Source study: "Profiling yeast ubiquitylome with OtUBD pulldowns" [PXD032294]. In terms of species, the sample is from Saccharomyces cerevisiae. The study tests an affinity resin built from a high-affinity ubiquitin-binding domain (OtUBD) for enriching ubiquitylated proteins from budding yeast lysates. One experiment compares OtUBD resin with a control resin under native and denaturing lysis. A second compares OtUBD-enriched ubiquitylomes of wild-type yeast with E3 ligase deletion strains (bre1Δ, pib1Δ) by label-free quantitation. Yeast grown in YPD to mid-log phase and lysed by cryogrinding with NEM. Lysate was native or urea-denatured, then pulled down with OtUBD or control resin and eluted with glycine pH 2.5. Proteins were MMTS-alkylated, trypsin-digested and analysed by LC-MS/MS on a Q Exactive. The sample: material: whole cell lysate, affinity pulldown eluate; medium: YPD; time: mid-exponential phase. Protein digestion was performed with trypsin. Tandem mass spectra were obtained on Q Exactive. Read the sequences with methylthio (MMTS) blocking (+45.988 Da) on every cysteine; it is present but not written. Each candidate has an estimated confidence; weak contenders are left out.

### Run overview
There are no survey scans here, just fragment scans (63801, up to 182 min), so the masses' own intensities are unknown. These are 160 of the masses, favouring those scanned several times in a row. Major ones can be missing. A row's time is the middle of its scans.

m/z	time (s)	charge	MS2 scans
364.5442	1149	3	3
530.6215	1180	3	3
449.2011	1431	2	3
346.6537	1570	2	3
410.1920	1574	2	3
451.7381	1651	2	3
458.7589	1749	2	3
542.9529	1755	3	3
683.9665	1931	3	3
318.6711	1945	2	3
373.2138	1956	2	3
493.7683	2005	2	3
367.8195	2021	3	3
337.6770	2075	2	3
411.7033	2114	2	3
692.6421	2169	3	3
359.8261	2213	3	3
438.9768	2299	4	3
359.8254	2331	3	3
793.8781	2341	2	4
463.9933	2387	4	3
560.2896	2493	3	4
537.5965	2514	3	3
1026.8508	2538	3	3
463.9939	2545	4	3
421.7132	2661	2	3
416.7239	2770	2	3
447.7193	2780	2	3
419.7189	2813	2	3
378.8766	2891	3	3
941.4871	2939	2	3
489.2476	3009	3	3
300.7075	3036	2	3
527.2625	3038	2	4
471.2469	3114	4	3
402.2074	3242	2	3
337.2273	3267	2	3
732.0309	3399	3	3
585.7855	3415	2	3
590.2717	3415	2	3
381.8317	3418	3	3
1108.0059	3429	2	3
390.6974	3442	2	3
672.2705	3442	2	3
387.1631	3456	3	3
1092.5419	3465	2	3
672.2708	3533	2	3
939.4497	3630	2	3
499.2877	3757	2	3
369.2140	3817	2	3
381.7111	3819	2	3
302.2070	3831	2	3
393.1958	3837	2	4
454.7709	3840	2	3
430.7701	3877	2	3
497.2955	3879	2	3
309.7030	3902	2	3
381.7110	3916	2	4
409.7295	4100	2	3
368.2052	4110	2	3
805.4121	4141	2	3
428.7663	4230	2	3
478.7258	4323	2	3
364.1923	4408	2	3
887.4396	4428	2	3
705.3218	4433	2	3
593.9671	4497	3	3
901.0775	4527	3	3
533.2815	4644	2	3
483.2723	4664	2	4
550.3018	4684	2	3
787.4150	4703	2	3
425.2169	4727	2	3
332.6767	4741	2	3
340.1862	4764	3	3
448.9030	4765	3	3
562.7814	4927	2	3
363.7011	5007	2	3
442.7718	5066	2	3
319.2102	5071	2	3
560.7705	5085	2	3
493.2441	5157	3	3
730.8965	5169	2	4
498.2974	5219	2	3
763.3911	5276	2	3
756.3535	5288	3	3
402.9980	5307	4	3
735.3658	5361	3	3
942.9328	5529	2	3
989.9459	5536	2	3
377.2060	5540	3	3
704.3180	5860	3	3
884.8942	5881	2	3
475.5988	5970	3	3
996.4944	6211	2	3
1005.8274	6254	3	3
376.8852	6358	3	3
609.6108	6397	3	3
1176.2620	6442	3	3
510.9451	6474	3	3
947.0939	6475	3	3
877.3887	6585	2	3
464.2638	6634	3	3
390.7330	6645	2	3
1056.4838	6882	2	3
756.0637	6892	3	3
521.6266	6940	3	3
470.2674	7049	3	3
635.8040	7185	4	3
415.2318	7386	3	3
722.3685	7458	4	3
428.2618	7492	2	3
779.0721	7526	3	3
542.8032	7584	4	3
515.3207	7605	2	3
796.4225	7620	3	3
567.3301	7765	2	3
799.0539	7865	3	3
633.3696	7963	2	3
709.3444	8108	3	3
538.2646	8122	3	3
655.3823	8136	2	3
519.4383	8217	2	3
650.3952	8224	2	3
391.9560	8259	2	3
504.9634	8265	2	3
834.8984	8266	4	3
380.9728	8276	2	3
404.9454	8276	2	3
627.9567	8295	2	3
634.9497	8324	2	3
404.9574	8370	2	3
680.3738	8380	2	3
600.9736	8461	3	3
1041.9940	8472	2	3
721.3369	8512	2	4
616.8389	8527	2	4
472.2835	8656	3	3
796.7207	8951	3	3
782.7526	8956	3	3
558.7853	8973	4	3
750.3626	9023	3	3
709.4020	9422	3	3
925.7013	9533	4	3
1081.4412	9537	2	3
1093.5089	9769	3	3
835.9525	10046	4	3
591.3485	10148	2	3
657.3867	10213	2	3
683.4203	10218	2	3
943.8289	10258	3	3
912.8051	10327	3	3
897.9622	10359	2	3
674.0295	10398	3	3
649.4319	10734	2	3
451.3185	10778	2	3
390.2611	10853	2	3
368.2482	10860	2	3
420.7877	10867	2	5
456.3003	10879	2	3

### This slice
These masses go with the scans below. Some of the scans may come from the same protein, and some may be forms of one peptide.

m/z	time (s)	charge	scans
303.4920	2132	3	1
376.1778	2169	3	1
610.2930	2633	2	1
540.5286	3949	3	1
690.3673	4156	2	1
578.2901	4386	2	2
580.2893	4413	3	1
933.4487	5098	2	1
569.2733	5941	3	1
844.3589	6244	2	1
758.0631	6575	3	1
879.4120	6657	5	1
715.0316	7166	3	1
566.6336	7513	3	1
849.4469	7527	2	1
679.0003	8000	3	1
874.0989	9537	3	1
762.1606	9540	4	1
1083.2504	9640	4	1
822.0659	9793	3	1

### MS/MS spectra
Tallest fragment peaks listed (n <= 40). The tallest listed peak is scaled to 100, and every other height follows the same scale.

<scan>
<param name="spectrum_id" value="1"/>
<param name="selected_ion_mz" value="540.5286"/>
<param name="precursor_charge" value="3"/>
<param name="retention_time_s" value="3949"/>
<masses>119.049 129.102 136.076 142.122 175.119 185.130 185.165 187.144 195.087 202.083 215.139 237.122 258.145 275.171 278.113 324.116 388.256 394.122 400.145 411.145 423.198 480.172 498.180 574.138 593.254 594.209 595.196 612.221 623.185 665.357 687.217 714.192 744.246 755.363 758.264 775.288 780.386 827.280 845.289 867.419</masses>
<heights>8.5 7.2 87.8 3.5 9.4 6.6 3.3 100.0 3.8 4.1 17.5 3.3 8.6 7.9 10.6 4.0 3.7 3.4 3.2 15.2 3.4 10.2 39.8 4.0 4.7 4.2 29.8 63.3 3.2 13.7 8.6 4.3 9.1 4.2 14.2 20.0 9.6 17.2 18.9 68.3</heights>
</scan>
Marked peaks:
imm. Y 136.08
y1 175.12
internal GH 195.09
internal NS 202.08
internal YN 278.11
y2 324.12
y3-NH3 394.12
y3 411.15
b4 423.20
y4-H2O 480.17
y4 498.18
y5-H2O 594.21
y5-NH3 595.20
y5 612.22
b6 687.22
b7 744.25
y6-NH3 758.26
y6 775.29
b8-H2O 827.28
b8 845.29
Call: LGHDCDGTYNSSCR (prob. 0.99)

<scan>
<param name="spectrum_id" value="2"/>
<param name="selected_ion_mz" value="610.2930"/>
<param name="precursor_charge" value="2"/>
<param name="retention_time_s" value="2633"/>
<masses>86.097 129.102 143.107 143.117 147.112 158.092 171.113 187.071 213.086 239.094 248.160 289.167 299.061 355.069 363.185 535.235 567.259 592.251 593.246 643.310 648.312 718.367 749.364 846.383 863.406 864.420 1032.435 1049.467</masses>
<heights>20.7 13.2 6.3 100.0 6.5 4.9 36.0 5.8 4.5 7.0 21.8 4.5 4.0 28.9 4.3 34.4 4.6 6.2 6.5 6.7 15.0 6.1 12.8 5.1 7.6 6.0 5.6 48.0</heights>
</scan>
Marked peaks:
imm. L/I 86.10
y1-H2O 129.10
a2 143.12
y1 147.11
b2 171.11
internal GE 187.07
y2 248.16
y3 363.19
y5 535.24
y6 648.31
y7 749.36
y8-NH3 846.38
y8 863.41
y10-NH3 1032.44
y10 1049.47
Call: AVGENTLGDDTK (prob. 0.99)

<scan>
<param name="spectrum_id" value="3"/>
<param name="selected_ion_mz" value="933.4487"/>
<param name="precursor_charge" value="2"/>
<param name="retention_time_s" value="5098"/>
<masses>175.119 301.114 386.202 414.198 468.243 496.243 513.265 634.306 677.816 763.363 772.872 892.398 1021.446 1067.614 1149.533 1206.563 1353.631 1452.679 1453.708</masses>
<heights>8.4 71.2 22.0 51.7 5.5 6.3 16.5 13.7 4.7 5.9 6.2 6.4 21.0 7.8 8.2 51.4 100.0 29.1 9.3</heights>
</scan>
Marked peaks:
y1 175.12
b3 301.11
a4 386.20
b4 414.20
b5-NH3 496.24
b5 513.27
y6 634.31
y7 763.36
y8 892.40
y9 1021.45
y10 1149.53
y11 1206.56
y12 1353.63
y13 1452.68
Call: DANLVFGKEEETSVGDR (prob. 0.99)

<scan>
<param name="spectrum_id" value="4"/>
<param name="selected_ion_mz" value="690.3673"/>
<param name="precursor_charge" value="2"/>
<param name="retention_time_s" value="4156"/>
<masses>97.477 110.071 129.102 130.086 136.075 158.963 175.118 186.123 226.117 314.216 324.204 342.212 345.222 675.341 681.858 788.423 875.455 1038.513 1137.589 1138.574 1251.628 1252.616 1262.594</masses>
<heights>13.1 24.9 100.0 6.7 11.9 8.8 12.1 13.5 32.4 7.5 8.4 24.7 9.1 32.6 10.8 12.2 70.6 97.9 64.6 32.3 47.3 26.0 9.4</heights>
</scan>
Marked peaks:
imm. Y 136.08
y1 175.12
b2-NH3 226.12
a3 314.22
b3-H2O 324.20
b3 342.21
y3 345.22
y6 675.34
precursor-NH3++ 681.86
y7 788.42
y8 875.46
y9 1038.51
y10 1137.59
y11 1251.63
Call: KNVYSLSNEGLR (prob. 0.99)

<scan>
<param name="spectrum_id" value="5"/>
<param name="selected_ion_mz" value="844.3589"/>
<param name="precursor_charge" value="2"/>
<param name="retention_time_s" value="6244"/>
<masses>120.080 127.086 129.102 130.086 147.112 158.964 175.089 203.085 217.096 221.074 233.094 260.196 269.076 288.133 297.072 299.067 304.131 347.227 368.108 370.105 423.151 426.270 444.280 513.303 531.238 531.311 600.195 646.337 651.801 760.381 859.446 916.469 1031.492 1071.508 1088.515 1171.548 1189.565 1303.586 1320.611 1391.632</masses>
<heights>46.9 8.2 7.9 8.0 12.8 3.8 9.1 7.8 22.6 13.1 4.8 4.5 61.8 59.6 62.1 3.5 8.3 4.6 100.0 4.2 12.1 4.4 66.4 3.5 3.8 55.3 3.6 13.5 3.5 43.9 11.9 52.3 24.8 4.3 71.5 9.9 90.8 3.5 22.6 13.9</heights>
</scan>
Marked peaks:
imm. F 120.08
y1-H2O 129.10
y1-NH3 130.09
y1 147.11
internal AM-CO 175.09
internal AM 203.09
internal MT 233.09
y2 260.20
a2 269.08
b2 297.07
internal AMT 304.13
y3 347.23
b3 368.11
y4-H2O 426.27
y4 444.28
y5-H2O 513.30
y5 531.31
b5 600.20
y6 646.34
y13-H2O++ 651.80
y7 760.38
y8 859.45
y9 916.47
y10 1031.49
y11 1088.52
y12-H2O 1171.55
y12 1189.57
y13-NH3 1303.59
y13 1320.61
y14 1391.63
Call: FCAMTGDGVNDSPSLK (prob. 0.99)

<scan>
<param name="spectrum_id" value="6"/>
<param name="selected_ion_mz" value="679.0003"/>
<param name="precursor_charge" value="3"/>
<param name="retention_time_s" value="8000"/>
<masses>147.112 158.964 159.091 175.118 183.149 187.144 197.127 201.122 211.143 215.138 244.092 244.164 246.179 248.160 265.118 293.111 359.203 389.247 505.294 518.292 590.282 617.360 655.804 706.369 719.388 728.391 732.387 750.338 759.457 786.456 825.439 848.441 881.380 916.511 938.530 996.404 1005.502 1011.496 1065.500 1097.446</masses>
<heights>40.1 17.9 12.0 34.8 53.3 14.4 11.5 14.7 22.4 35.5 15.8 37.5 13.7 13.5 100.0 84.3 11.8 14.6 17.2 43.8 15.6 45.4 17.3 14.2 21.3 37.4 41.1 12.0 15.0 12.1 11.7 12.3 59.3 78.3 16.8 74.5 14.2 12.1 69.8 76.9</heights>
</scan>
Marked peaks:
y1 175.12
y3 389.25
y4 518.29
y5 617.36
b6 728.39
y6 732.39
b13-H2O++ 750.34
b7 825.44
y7 881.38
b8 938.53
y8 996.40
y9 1097.45
Call: DGVK(gg)ITPLTDCDVETIR (prob. 0.50)

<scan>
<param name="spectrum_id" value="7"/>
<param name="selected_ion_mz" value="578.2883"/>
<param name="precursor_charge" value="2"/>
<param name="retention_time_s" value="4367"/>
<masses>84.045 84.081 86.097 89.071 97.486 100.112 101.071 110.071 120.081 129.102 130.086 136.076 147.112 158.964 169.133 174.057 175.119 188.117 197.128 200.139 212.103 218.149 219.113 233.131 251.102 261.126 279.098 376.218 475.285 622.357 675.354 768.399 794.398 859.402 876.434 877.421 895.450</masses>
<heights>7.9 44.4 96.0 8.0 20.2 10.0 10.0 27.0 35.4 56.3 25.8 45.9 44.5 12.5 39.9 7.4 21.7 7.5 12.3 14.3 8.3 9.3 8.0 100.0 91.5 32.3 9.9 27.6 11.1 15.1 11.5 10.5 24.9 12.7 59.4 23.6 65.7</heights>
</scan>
Marked peaks:
imm. K-NH3 84.08
imm. L/I 86.10
imm. F 120.08
y1-H2O 129.10
y1-NH3 130.09
y1 147.11
b2-CH4SO 197.13
y2-H2O 200.14
y2 218.15
a2 233.13
b2 261.13
y4 376.22
y5 475.29
y6 622.36
y8 794.40
y9 895.45
Call: M(ox)LTGDFVGTAK (prob. 0.99)

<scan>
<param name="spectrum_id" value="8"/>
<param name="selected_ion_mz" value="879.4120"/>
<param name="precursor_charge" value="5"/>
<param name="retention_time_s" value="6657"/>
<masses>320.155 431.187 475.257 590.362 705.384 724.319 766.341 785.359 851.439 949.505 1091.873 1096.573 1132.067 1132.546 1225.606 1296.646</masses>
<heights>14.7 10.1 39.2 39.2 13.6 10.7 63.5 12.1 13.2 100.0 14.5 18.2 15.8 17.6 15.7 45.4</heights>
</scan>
Marked peaks:
b4 431.19
y8++ 475.26
y5 590.36
y6 705.38
y8 949.51
y29+++ 1091.87
y9 1096.57
y20++ 1132.07
y10 1225.61
y11 1296.65
Call: STNQSNENDQSSLSQHNEKPGSAQFEHIAEFPFDSTVKR at M+2 (prob. 0.50)

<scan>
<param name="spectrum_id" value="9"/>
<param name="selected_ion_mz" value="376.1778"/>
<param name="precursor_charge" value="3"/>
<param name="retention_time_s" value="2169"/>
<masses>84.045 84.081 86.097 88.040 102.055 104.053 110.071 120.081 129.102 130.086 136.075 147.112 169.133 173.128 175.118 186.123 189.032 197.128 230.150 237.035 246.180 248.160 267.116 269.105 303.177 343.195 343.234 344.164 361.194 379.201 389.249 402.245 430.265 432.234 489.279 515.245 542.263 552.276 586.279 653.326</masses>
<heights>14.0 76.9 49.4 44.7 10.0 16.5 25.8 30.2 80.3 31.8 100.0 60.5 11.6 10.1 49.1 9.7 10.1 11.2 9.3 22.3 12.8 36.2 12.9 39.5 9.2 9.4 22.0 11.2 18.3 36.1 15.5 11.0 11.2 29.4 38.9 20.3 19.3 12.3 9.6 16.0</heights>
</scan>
Marked peaks:
imm. K-NH3 84.08
imm. D 88.04
imm. M 104.05
imm. H 110.07
y1-H2O 129.10
y1-NH3 130.09
y1 147.11
y2 246.18
b2 269.11
y3 343.23
y4 430.27
Call: MHPDTDSPVK (prob. 0.99)

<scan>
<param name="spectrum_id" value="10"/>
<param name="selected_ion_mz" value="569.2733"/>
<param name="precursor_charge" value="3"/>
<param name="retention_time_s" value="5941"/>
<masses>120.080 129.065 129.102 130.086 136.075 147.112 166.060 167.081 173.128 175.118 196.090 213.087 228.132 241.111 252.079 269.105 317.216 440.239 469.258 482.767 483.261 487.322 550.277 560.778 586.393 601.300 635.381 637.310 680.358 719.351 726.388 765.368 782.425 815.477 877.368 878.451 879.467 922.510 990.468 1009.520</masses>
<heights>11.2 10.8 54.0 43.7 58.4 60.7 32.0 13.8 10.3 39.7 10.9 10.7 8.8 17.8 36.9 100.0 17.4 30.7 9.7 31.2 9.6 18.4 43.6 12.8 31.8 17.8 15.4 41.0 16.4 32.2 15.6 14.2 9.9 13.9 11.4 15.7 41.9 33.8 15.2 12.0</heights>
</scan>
Compared with scan 9, this peptide measures about 579.29 Da heavier. Recurring here: scan 9's b2. Shifted by that mass: scan 9's y1 to 726.39 (y5 here), y3 to 922.51 (y7 here).
Marked peaks:
imm. F 120.08
y1 175.12
a2 241.11
b2 269.11
y3 469.26
y12++ 719.35
y5 726.39
y7 922.51
Call: MHPDTDSPVKEFFR (prob. 0.90)

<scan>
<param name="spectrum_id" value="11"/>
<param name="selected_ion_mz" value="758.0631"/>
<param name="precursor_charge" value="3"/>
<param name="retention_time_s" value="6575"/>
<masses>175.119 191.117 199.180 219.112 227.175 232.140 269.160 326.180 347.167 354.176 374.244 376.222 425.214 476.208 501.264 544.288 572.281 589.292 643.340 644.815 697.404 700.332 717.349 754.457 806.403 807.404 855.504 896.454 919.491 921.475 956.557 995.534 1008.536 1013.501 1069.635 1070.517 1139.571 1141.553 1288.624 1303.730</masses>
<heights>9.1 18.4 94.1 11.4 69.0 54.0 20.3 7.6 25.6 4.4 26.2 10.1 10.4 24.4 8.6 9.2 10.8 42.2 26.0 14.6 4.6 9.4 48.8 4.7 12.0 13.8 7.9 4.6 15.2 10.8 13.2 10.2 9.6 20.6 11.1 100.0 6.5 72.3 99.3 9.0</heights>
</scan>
Marked peaks:
y4 376.22
y18-NH3++ 921.48
b9 995.53
y10 1008.54
y11 1139.57
Call: KFHQAGINVHMLTGDFVGTAK at M+1 (prob. 0.60)

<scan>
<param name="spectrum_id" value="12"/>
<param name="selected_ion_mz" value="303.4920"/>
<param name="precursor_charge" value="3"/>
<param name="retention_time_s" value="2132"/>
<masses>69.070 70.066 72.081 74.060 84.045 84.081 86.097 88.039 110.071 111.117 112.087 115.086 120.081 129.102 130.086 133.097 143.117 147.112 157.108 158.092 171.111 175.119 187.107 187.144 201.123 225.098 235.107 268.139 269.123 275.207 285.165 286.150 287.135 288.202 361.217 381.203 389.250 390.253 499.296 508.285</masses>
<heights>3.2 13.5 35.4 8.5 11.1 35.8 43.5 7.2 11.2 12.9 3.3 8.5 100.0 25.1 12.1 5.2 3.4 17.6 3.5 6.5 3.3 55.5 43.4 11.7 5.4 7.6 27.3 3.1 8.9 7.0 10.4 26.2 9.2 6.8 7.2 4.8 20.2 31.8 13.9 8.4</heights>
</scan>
Marked peaks:
y1++ 74.06
imm. K-NH3 84.08
imm. D 88.04
imm. H 110.07
imm. F 120.08
y1-H2O 129.10
y1-NH3 130.09
y1 147.11
a2 235.11
y2 275.21
y6++ 381.20
y4 499.30
Call: FDFSHKK (prob. 0.95)

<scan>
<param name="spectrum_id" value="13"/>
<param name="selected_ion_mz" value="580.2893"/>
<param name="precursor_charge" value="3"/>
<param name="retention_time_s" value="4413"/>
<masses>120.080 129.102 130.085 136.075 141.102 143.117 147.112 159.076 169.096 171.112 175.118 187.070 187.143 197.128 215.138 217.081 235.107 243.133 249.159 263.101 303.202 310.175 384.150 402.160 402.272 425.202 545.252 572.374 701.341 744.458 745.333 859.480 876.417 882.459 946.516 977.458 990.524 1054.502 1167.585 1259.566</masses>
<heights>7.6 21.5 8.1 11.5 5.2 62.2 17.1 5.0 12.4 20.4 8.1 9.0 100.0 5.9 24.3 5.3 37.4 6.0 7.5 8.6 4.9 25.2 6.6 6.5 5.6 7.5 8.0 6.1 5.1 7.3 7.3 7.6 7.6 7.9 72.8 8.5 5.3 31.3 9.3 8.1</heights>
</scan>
Relative to scan 2, the neutral mass is about 519.27 Da heavier. The peaks in common include scan 2's b2 and y1. Moved by the same mass: scan 2's y3 to 882.46 (y7 here), y5 to 1054.50 (y9 here), y6 to 1167.59 (y10 here).
Marked peaks:
y1-H2O 129.10
y1-NH3 130.09
imm. Y 136.08
a2 143.12
y1 147.11
b2 171.11
y2 310.18
internal GENT 402.16
y3 425.20
y7 882.46
y9 1054.50
y10 1167.59
Call: AVGENTLGDDTKIDYK (prob. 0.90)

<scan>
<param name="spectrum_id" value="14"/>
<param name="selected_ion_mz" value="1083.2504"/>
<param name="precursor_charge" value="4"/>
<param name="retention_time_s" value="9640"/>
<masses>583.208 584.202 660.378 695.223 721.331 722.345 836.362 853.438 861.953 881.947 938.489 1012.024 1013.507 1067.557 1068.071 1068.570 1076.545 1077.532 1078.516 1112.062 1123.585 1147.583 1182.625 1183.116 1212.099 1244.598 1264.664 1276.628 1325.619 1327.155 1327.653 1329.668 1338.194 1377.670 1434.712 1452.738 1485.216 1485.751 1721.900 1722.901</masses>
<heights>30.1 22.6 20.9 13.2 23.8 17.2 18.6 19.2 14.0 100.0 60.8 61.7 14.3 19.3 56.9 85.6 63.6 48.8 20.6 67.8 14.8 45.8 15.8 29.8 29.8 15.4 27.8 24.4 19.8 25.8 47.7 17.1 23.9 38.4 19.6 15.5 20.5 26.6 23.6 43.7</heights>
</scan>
Marked peaks:
b5-H2O 583.21
y5 660.38
y15++ 853.44
y16++ 881.95
y17++ 938.49
y18++ 1012.02
y19++ 1076.55
y20++ 1112.06
y21++ 1147.58
y22++ 1212.10
y23++ 1276.63
y24++ 1327.16
y24++ 13C 1327.65
y25++ 1377.67
Call: ENNNEEFNAYHTLTTEEAAEFIGTSLTEGLTQDESLRR (prob. 0.90)

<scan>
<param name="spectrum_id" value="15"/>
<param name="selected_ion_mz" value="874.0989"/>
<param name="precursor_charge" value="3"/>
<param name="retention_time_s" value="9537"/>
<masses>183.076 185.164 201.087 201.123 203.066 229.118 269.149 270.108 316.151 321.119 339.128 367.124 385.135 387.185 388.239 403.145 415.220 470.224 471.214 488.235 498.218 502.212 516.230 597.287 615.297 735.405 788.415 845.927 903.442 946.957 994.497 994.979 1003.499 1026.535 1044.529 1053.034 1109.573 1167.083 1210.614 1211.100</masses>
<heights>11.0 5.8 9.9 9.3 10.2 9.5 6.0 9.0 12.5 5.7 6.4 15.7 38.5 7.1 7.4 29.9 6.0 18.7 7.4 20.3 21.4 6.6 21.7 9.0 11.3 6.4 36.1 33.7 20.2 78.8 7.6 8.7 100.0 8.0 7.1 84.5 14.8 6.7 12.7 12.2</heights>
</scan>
Marked peaks:
b2-H2O 183.08
b2 201.09
internal LS 201.12
internal SD 203.07
internal DI 229.12
b3-H2O 270.11
internal SDI 316.15
b4-H2O 385.14
internal ASDI 387.19
y3 388.24
b4 403.15
internal SDIV 415.22
a5 488.24
b5-H2O 498.22
b5 516.23
b6-H2O 597.29
b6 615.30
y14++ 788.42
y15++ 845.93
y16++ 903.44
y17++ 946.96
y18-H2O++ 994.50
y18-NH3++ 994.98
y18++ 1003.50
y9-NH3 1026.54
y19-NH3++ 1044.53
y19++ 1053.03
y20++ 1109.57
y21++ 1167.08
y22++ 1210.61
Call: EASDIVLSDDNFASILNAVEEGRR (prob. 0.90)

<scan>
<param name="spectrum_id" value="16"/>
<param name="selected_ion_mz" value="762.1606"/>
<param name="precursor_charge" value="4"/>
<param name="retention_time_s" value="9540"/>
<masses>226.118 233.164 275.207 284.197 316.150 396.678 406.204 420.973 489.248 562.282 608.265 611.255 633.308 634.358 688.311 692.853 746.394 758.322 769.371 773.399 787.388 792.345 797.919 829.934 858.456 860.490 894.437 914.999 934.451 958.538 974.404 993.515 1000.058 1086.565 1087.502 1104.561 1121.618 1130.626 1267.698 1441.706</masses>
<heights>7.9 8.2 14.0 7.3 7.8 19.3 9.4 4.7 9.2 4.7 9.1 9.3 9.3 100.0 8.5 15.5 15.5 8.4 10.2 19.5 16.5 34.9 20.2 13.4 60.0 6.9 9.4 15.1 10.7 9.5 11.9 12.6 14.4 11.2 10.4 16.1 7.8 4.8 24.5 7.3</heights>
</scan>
Marked peaks:
b3-H2O 226.12
y2 275.21
internal LGL 284.20
internal SDL 316.15
y12++ 634.36
b7 688.31
b8-H2O 769.37
y14++ 773.40
b8 787.39
y15++ 829.93
y16++ 858.46
y17++ 915.00
b9 934.45
y19++ 1000.06
b11-H2O 1086.57
b11 1104.56
y21-NH3++ 1121.62
y12 1267.70
Call: ATAESDLVFLGLIGIYDPPRNETAGAVKK (prob. 0.90)

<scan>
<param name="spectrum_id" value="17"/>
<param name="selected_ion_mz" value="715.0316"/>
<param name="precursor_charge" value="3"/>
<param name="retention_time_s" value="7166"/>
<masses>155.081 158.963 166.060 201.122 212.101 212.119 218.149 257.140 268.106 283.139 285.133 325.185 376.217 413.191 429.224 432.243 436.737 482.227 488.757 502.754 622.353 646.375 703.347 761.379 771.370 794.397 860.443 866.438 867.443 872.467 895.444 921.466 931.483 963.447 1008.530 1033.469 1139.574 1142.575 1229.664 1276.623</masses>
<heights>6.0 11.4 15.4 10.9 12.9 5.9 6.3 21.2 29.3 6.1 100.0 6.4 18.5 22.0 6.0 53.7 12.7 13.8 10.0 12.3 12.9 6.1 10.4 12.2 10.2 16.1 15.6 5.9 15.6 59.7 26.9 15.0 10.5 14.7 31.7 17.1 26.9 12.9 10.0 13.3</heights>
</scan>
Relative to scan 7, this peptide measures about 987.51 Da heavier. The peaks in common include that scan's y2, y4, y6, y8 and y9.
Marked peaks:
y2-NH3 201.12
y2 218.15
a2 257.14
b2 285.13
y4 376.22
b3 413.19
b9++ 502.75
y6 622.35
y8 794.40
b8 867.44
y9 895.44
y18-NH3++ 921.47
y10 1008.53
y11 1139.57
y12 1276.62
Call: FHQAGINVHMLTGDFVGTAK (prob. 0.99)

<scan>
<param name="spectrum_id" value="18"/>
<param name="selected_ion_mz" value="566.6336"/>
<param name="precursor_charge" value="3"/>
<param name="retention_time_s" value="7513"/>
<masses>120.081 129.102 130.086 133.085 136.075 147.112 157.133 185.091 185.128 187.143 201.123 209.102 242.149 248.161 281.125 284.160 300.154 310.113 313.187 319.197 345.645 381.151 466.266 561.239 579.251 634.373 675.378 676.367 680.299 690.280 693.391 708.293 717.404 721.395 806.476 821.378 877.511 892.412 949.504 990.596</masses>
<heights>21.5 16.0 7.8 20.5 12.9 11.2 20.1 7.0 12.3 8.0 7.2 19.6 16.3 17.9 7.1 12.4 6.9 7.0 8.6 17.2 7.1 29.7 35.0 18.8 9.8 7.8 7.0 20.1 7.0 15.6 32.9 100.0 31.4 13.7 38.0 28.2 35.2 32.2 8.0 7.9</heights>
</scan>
Marked peaks:
imm. F 120.08
y1-H2O 129.10
y1-NH3 130.09
y1 147.11
internal IA-CO 157.13
internal IA 185.13
b2 209.10
internal IQ 242.15
y2 248.16
b6-H2O++ 281.13
internal HGD 310.11
internal AIQ 313.19
y3 319.20
b7-H2O++ 345.65
b4 381.15
y4 466.27
b6-H2O 561.24
b6 579.25
y6-H2O 675.38
y6-NH3 676.37
a7 680.30
b7-H2O 690.28
y6 693.39
b7 708.29
y7 806.48
b8 821.38
y8 877.51
b9 892.41
y9 990.60
Call: AHGDPTEIAIQVFATK (prob. 0.99)

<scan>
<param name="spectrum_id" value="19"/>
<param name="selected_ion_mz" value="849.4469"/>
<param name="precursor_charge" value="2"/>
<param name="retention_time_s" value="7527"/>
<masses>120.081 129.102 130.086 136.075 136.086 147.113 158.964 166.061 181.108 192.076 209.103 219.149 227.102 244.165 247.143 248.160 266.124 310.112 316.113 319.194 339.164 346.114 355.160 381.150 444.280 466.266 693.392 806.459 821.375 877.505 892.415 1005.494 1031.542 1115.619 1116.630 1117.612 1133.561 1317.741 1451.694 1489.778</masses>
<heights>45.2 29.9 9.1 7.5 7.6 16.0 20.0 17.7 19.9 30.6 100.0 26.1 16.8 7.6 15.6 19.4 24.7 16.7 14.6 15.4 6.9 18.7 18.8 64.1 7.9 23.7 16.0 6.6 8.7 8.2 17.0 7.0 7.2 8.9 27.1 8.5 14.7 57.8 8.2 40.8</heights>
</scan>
Same neutral mass as scan 18, in a different charge state and at about the same time. The peaks in common include that scan's b8, b9, y1, y2, y3, y4, y6 and y8.
Marked peaks:
imm. F 120.08
y1-H2O 129.10
y1-NH3 130.09
y1 147.11
a2 181.11
b2 209.10
internal VF-CO 219.15
internal VF 247.14
y2 248.16
b3 266.12
internal HGD 310.11
y3 319.19
b4 381.15
y4 466.27
y6 693.39
b8 821.38
y8 877.51
b9 892.42
b10 1005.49
b11 1133.56
y12 1317.74
y14 1489.78
Call: AHGDPTEIAIQVFATK (prob. 0.99)

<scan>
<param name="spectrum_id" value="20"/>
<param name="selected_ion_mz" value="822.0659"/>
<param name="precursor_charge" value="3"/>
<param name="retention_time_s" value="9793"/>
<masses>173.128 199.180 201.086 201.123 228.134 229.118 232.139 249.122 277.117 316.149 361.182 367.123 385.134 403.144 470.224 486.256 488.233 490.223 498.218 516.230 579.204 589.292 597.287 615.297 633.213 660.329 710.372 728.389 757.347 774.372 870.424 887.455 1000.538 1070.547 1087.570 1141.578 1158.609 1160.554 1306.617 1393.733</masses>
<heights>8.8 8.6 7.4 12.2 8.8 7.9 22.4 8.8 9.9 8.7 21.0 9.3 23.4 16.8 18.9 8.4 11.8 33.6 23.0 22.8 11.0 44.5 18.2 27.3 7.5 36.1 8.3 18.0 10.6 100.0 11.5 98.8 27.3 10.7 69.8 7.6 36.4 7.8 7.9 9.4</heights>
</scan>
Compared with scan 15, this peptide measures about 156.10 Da lighter. The peaks in common include that scan's b2, b4, b5 and b6. Moved by the same mass: that scan's y3 to 232.14 (y2 here).
Marked peaks:
internal LS-CO 173.13
b2 201.09
internal LS 201.12
internal LN 228.13
internal DI 229.12
y2 232.14
internal SDI 316.15
y3 361.18
b4-H2O 385.13
b4 403.14
a5 488.23
y4 490.22
b5-H2O 498.22
b5 516.23
y5 589.29
b6-H2O 597.29
b6 615.30
y6 660.33
y7-NH3 757.35
y7 774.37
y8-NH3 870.42
y8 887.46
y9 1000.54
y10-NH3 1070.55
y10 1087.57
y11-NH3 1141.58
y11 1158.61
Call: EASDIVLSDDNFASILNAVEEGR (prob. 0.99)

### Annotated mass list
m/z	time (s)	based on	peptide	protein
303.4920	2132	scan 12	FDFSHKK	ALA1
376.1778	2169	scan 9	MHPDTDSPVK	ENA2 (or a close relative)
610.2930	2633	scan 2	AVGENTLGDDTK	ENA2 (or a close relative)
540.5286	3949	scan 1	LGHDCDGTYNSSCR	ENA2 (or a close relative)
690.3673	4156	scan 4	KNVYSLSNEGLR	ENA2 (or a close relative)
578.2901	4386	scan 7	M(ox)LTGDFVGTAK	ENA2 (or a close relative)
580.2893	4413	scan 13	AVGENTLGDDTKIDYK	ENA2 (or a close relative)
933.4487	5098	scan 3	DANLVFGKEEETSVGDR	ENA2 (or a close relative)
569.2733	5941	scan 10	MHPDTDSPVKEFFR	ENA2 (or a close relative)
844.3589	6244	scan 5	FCAMTGDGVNDSPSLK	ENA2 (or a close relative)
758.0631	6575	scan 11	KFHQAGINVHMLTGDFVGTAK at M+1 (uncertain)	ENA2 (or a close relative), if the peptide is right
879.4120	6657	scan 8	STNQSNENDQSSLSQHNEKPGSAQFEHIAEFPFDSTVKR at M+2 (uncertain)	ENA2 (or a close relative), if the peptide is right
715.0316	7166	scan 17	FHQAGINVHMLTGDFVGTAK	ENA2 (or a close relative)
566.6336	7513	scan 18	AHGDPTEIAIQVFATK	ENA2 (or a close relative)
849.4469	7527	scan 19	AHGDPTEIAIQVFATK	ENA2 (or a close relative)
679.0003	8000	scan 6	DGVK(gg)ITPLTDCDVETIR (uncertain)	ENA2 (or a close relative), if the peptide is right
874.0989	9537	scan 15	EASDIVLSDDNFASILNAVEEGRR	ENA2 (or a close relative)
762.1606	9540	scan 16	ATAESDLVFLGLIGIYDPPRNETAGAVKK	ENA2 (or a close relative)
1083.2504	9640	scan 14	ENNNEEFNAYHTLTTEEAAEFIGTSLTEGLTQDESLRR	ENA2 (or a close relative)
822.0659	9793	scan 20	EASDIVLSDDNFASILNAVEEGR	ENA2 (or a close relative)

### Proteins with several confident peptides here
- Scans 1, 2, 3, 4, 5, 7, 9, 10, 13, 14, 15, 16, 17, 18, 19 and 20: 15 peptides of Sodium/potassium exporting P-type ATPase 2 (ENA2, Q01896). These scans cover residues 8-45, 48-63, 189-205, 477-492, 595-606, 633-681, 751-766, 784-807, 924-937 and 971-984 of its 1091 residues. Each could also come from a close relative. Scans 6, 8 and 11 may belong here too.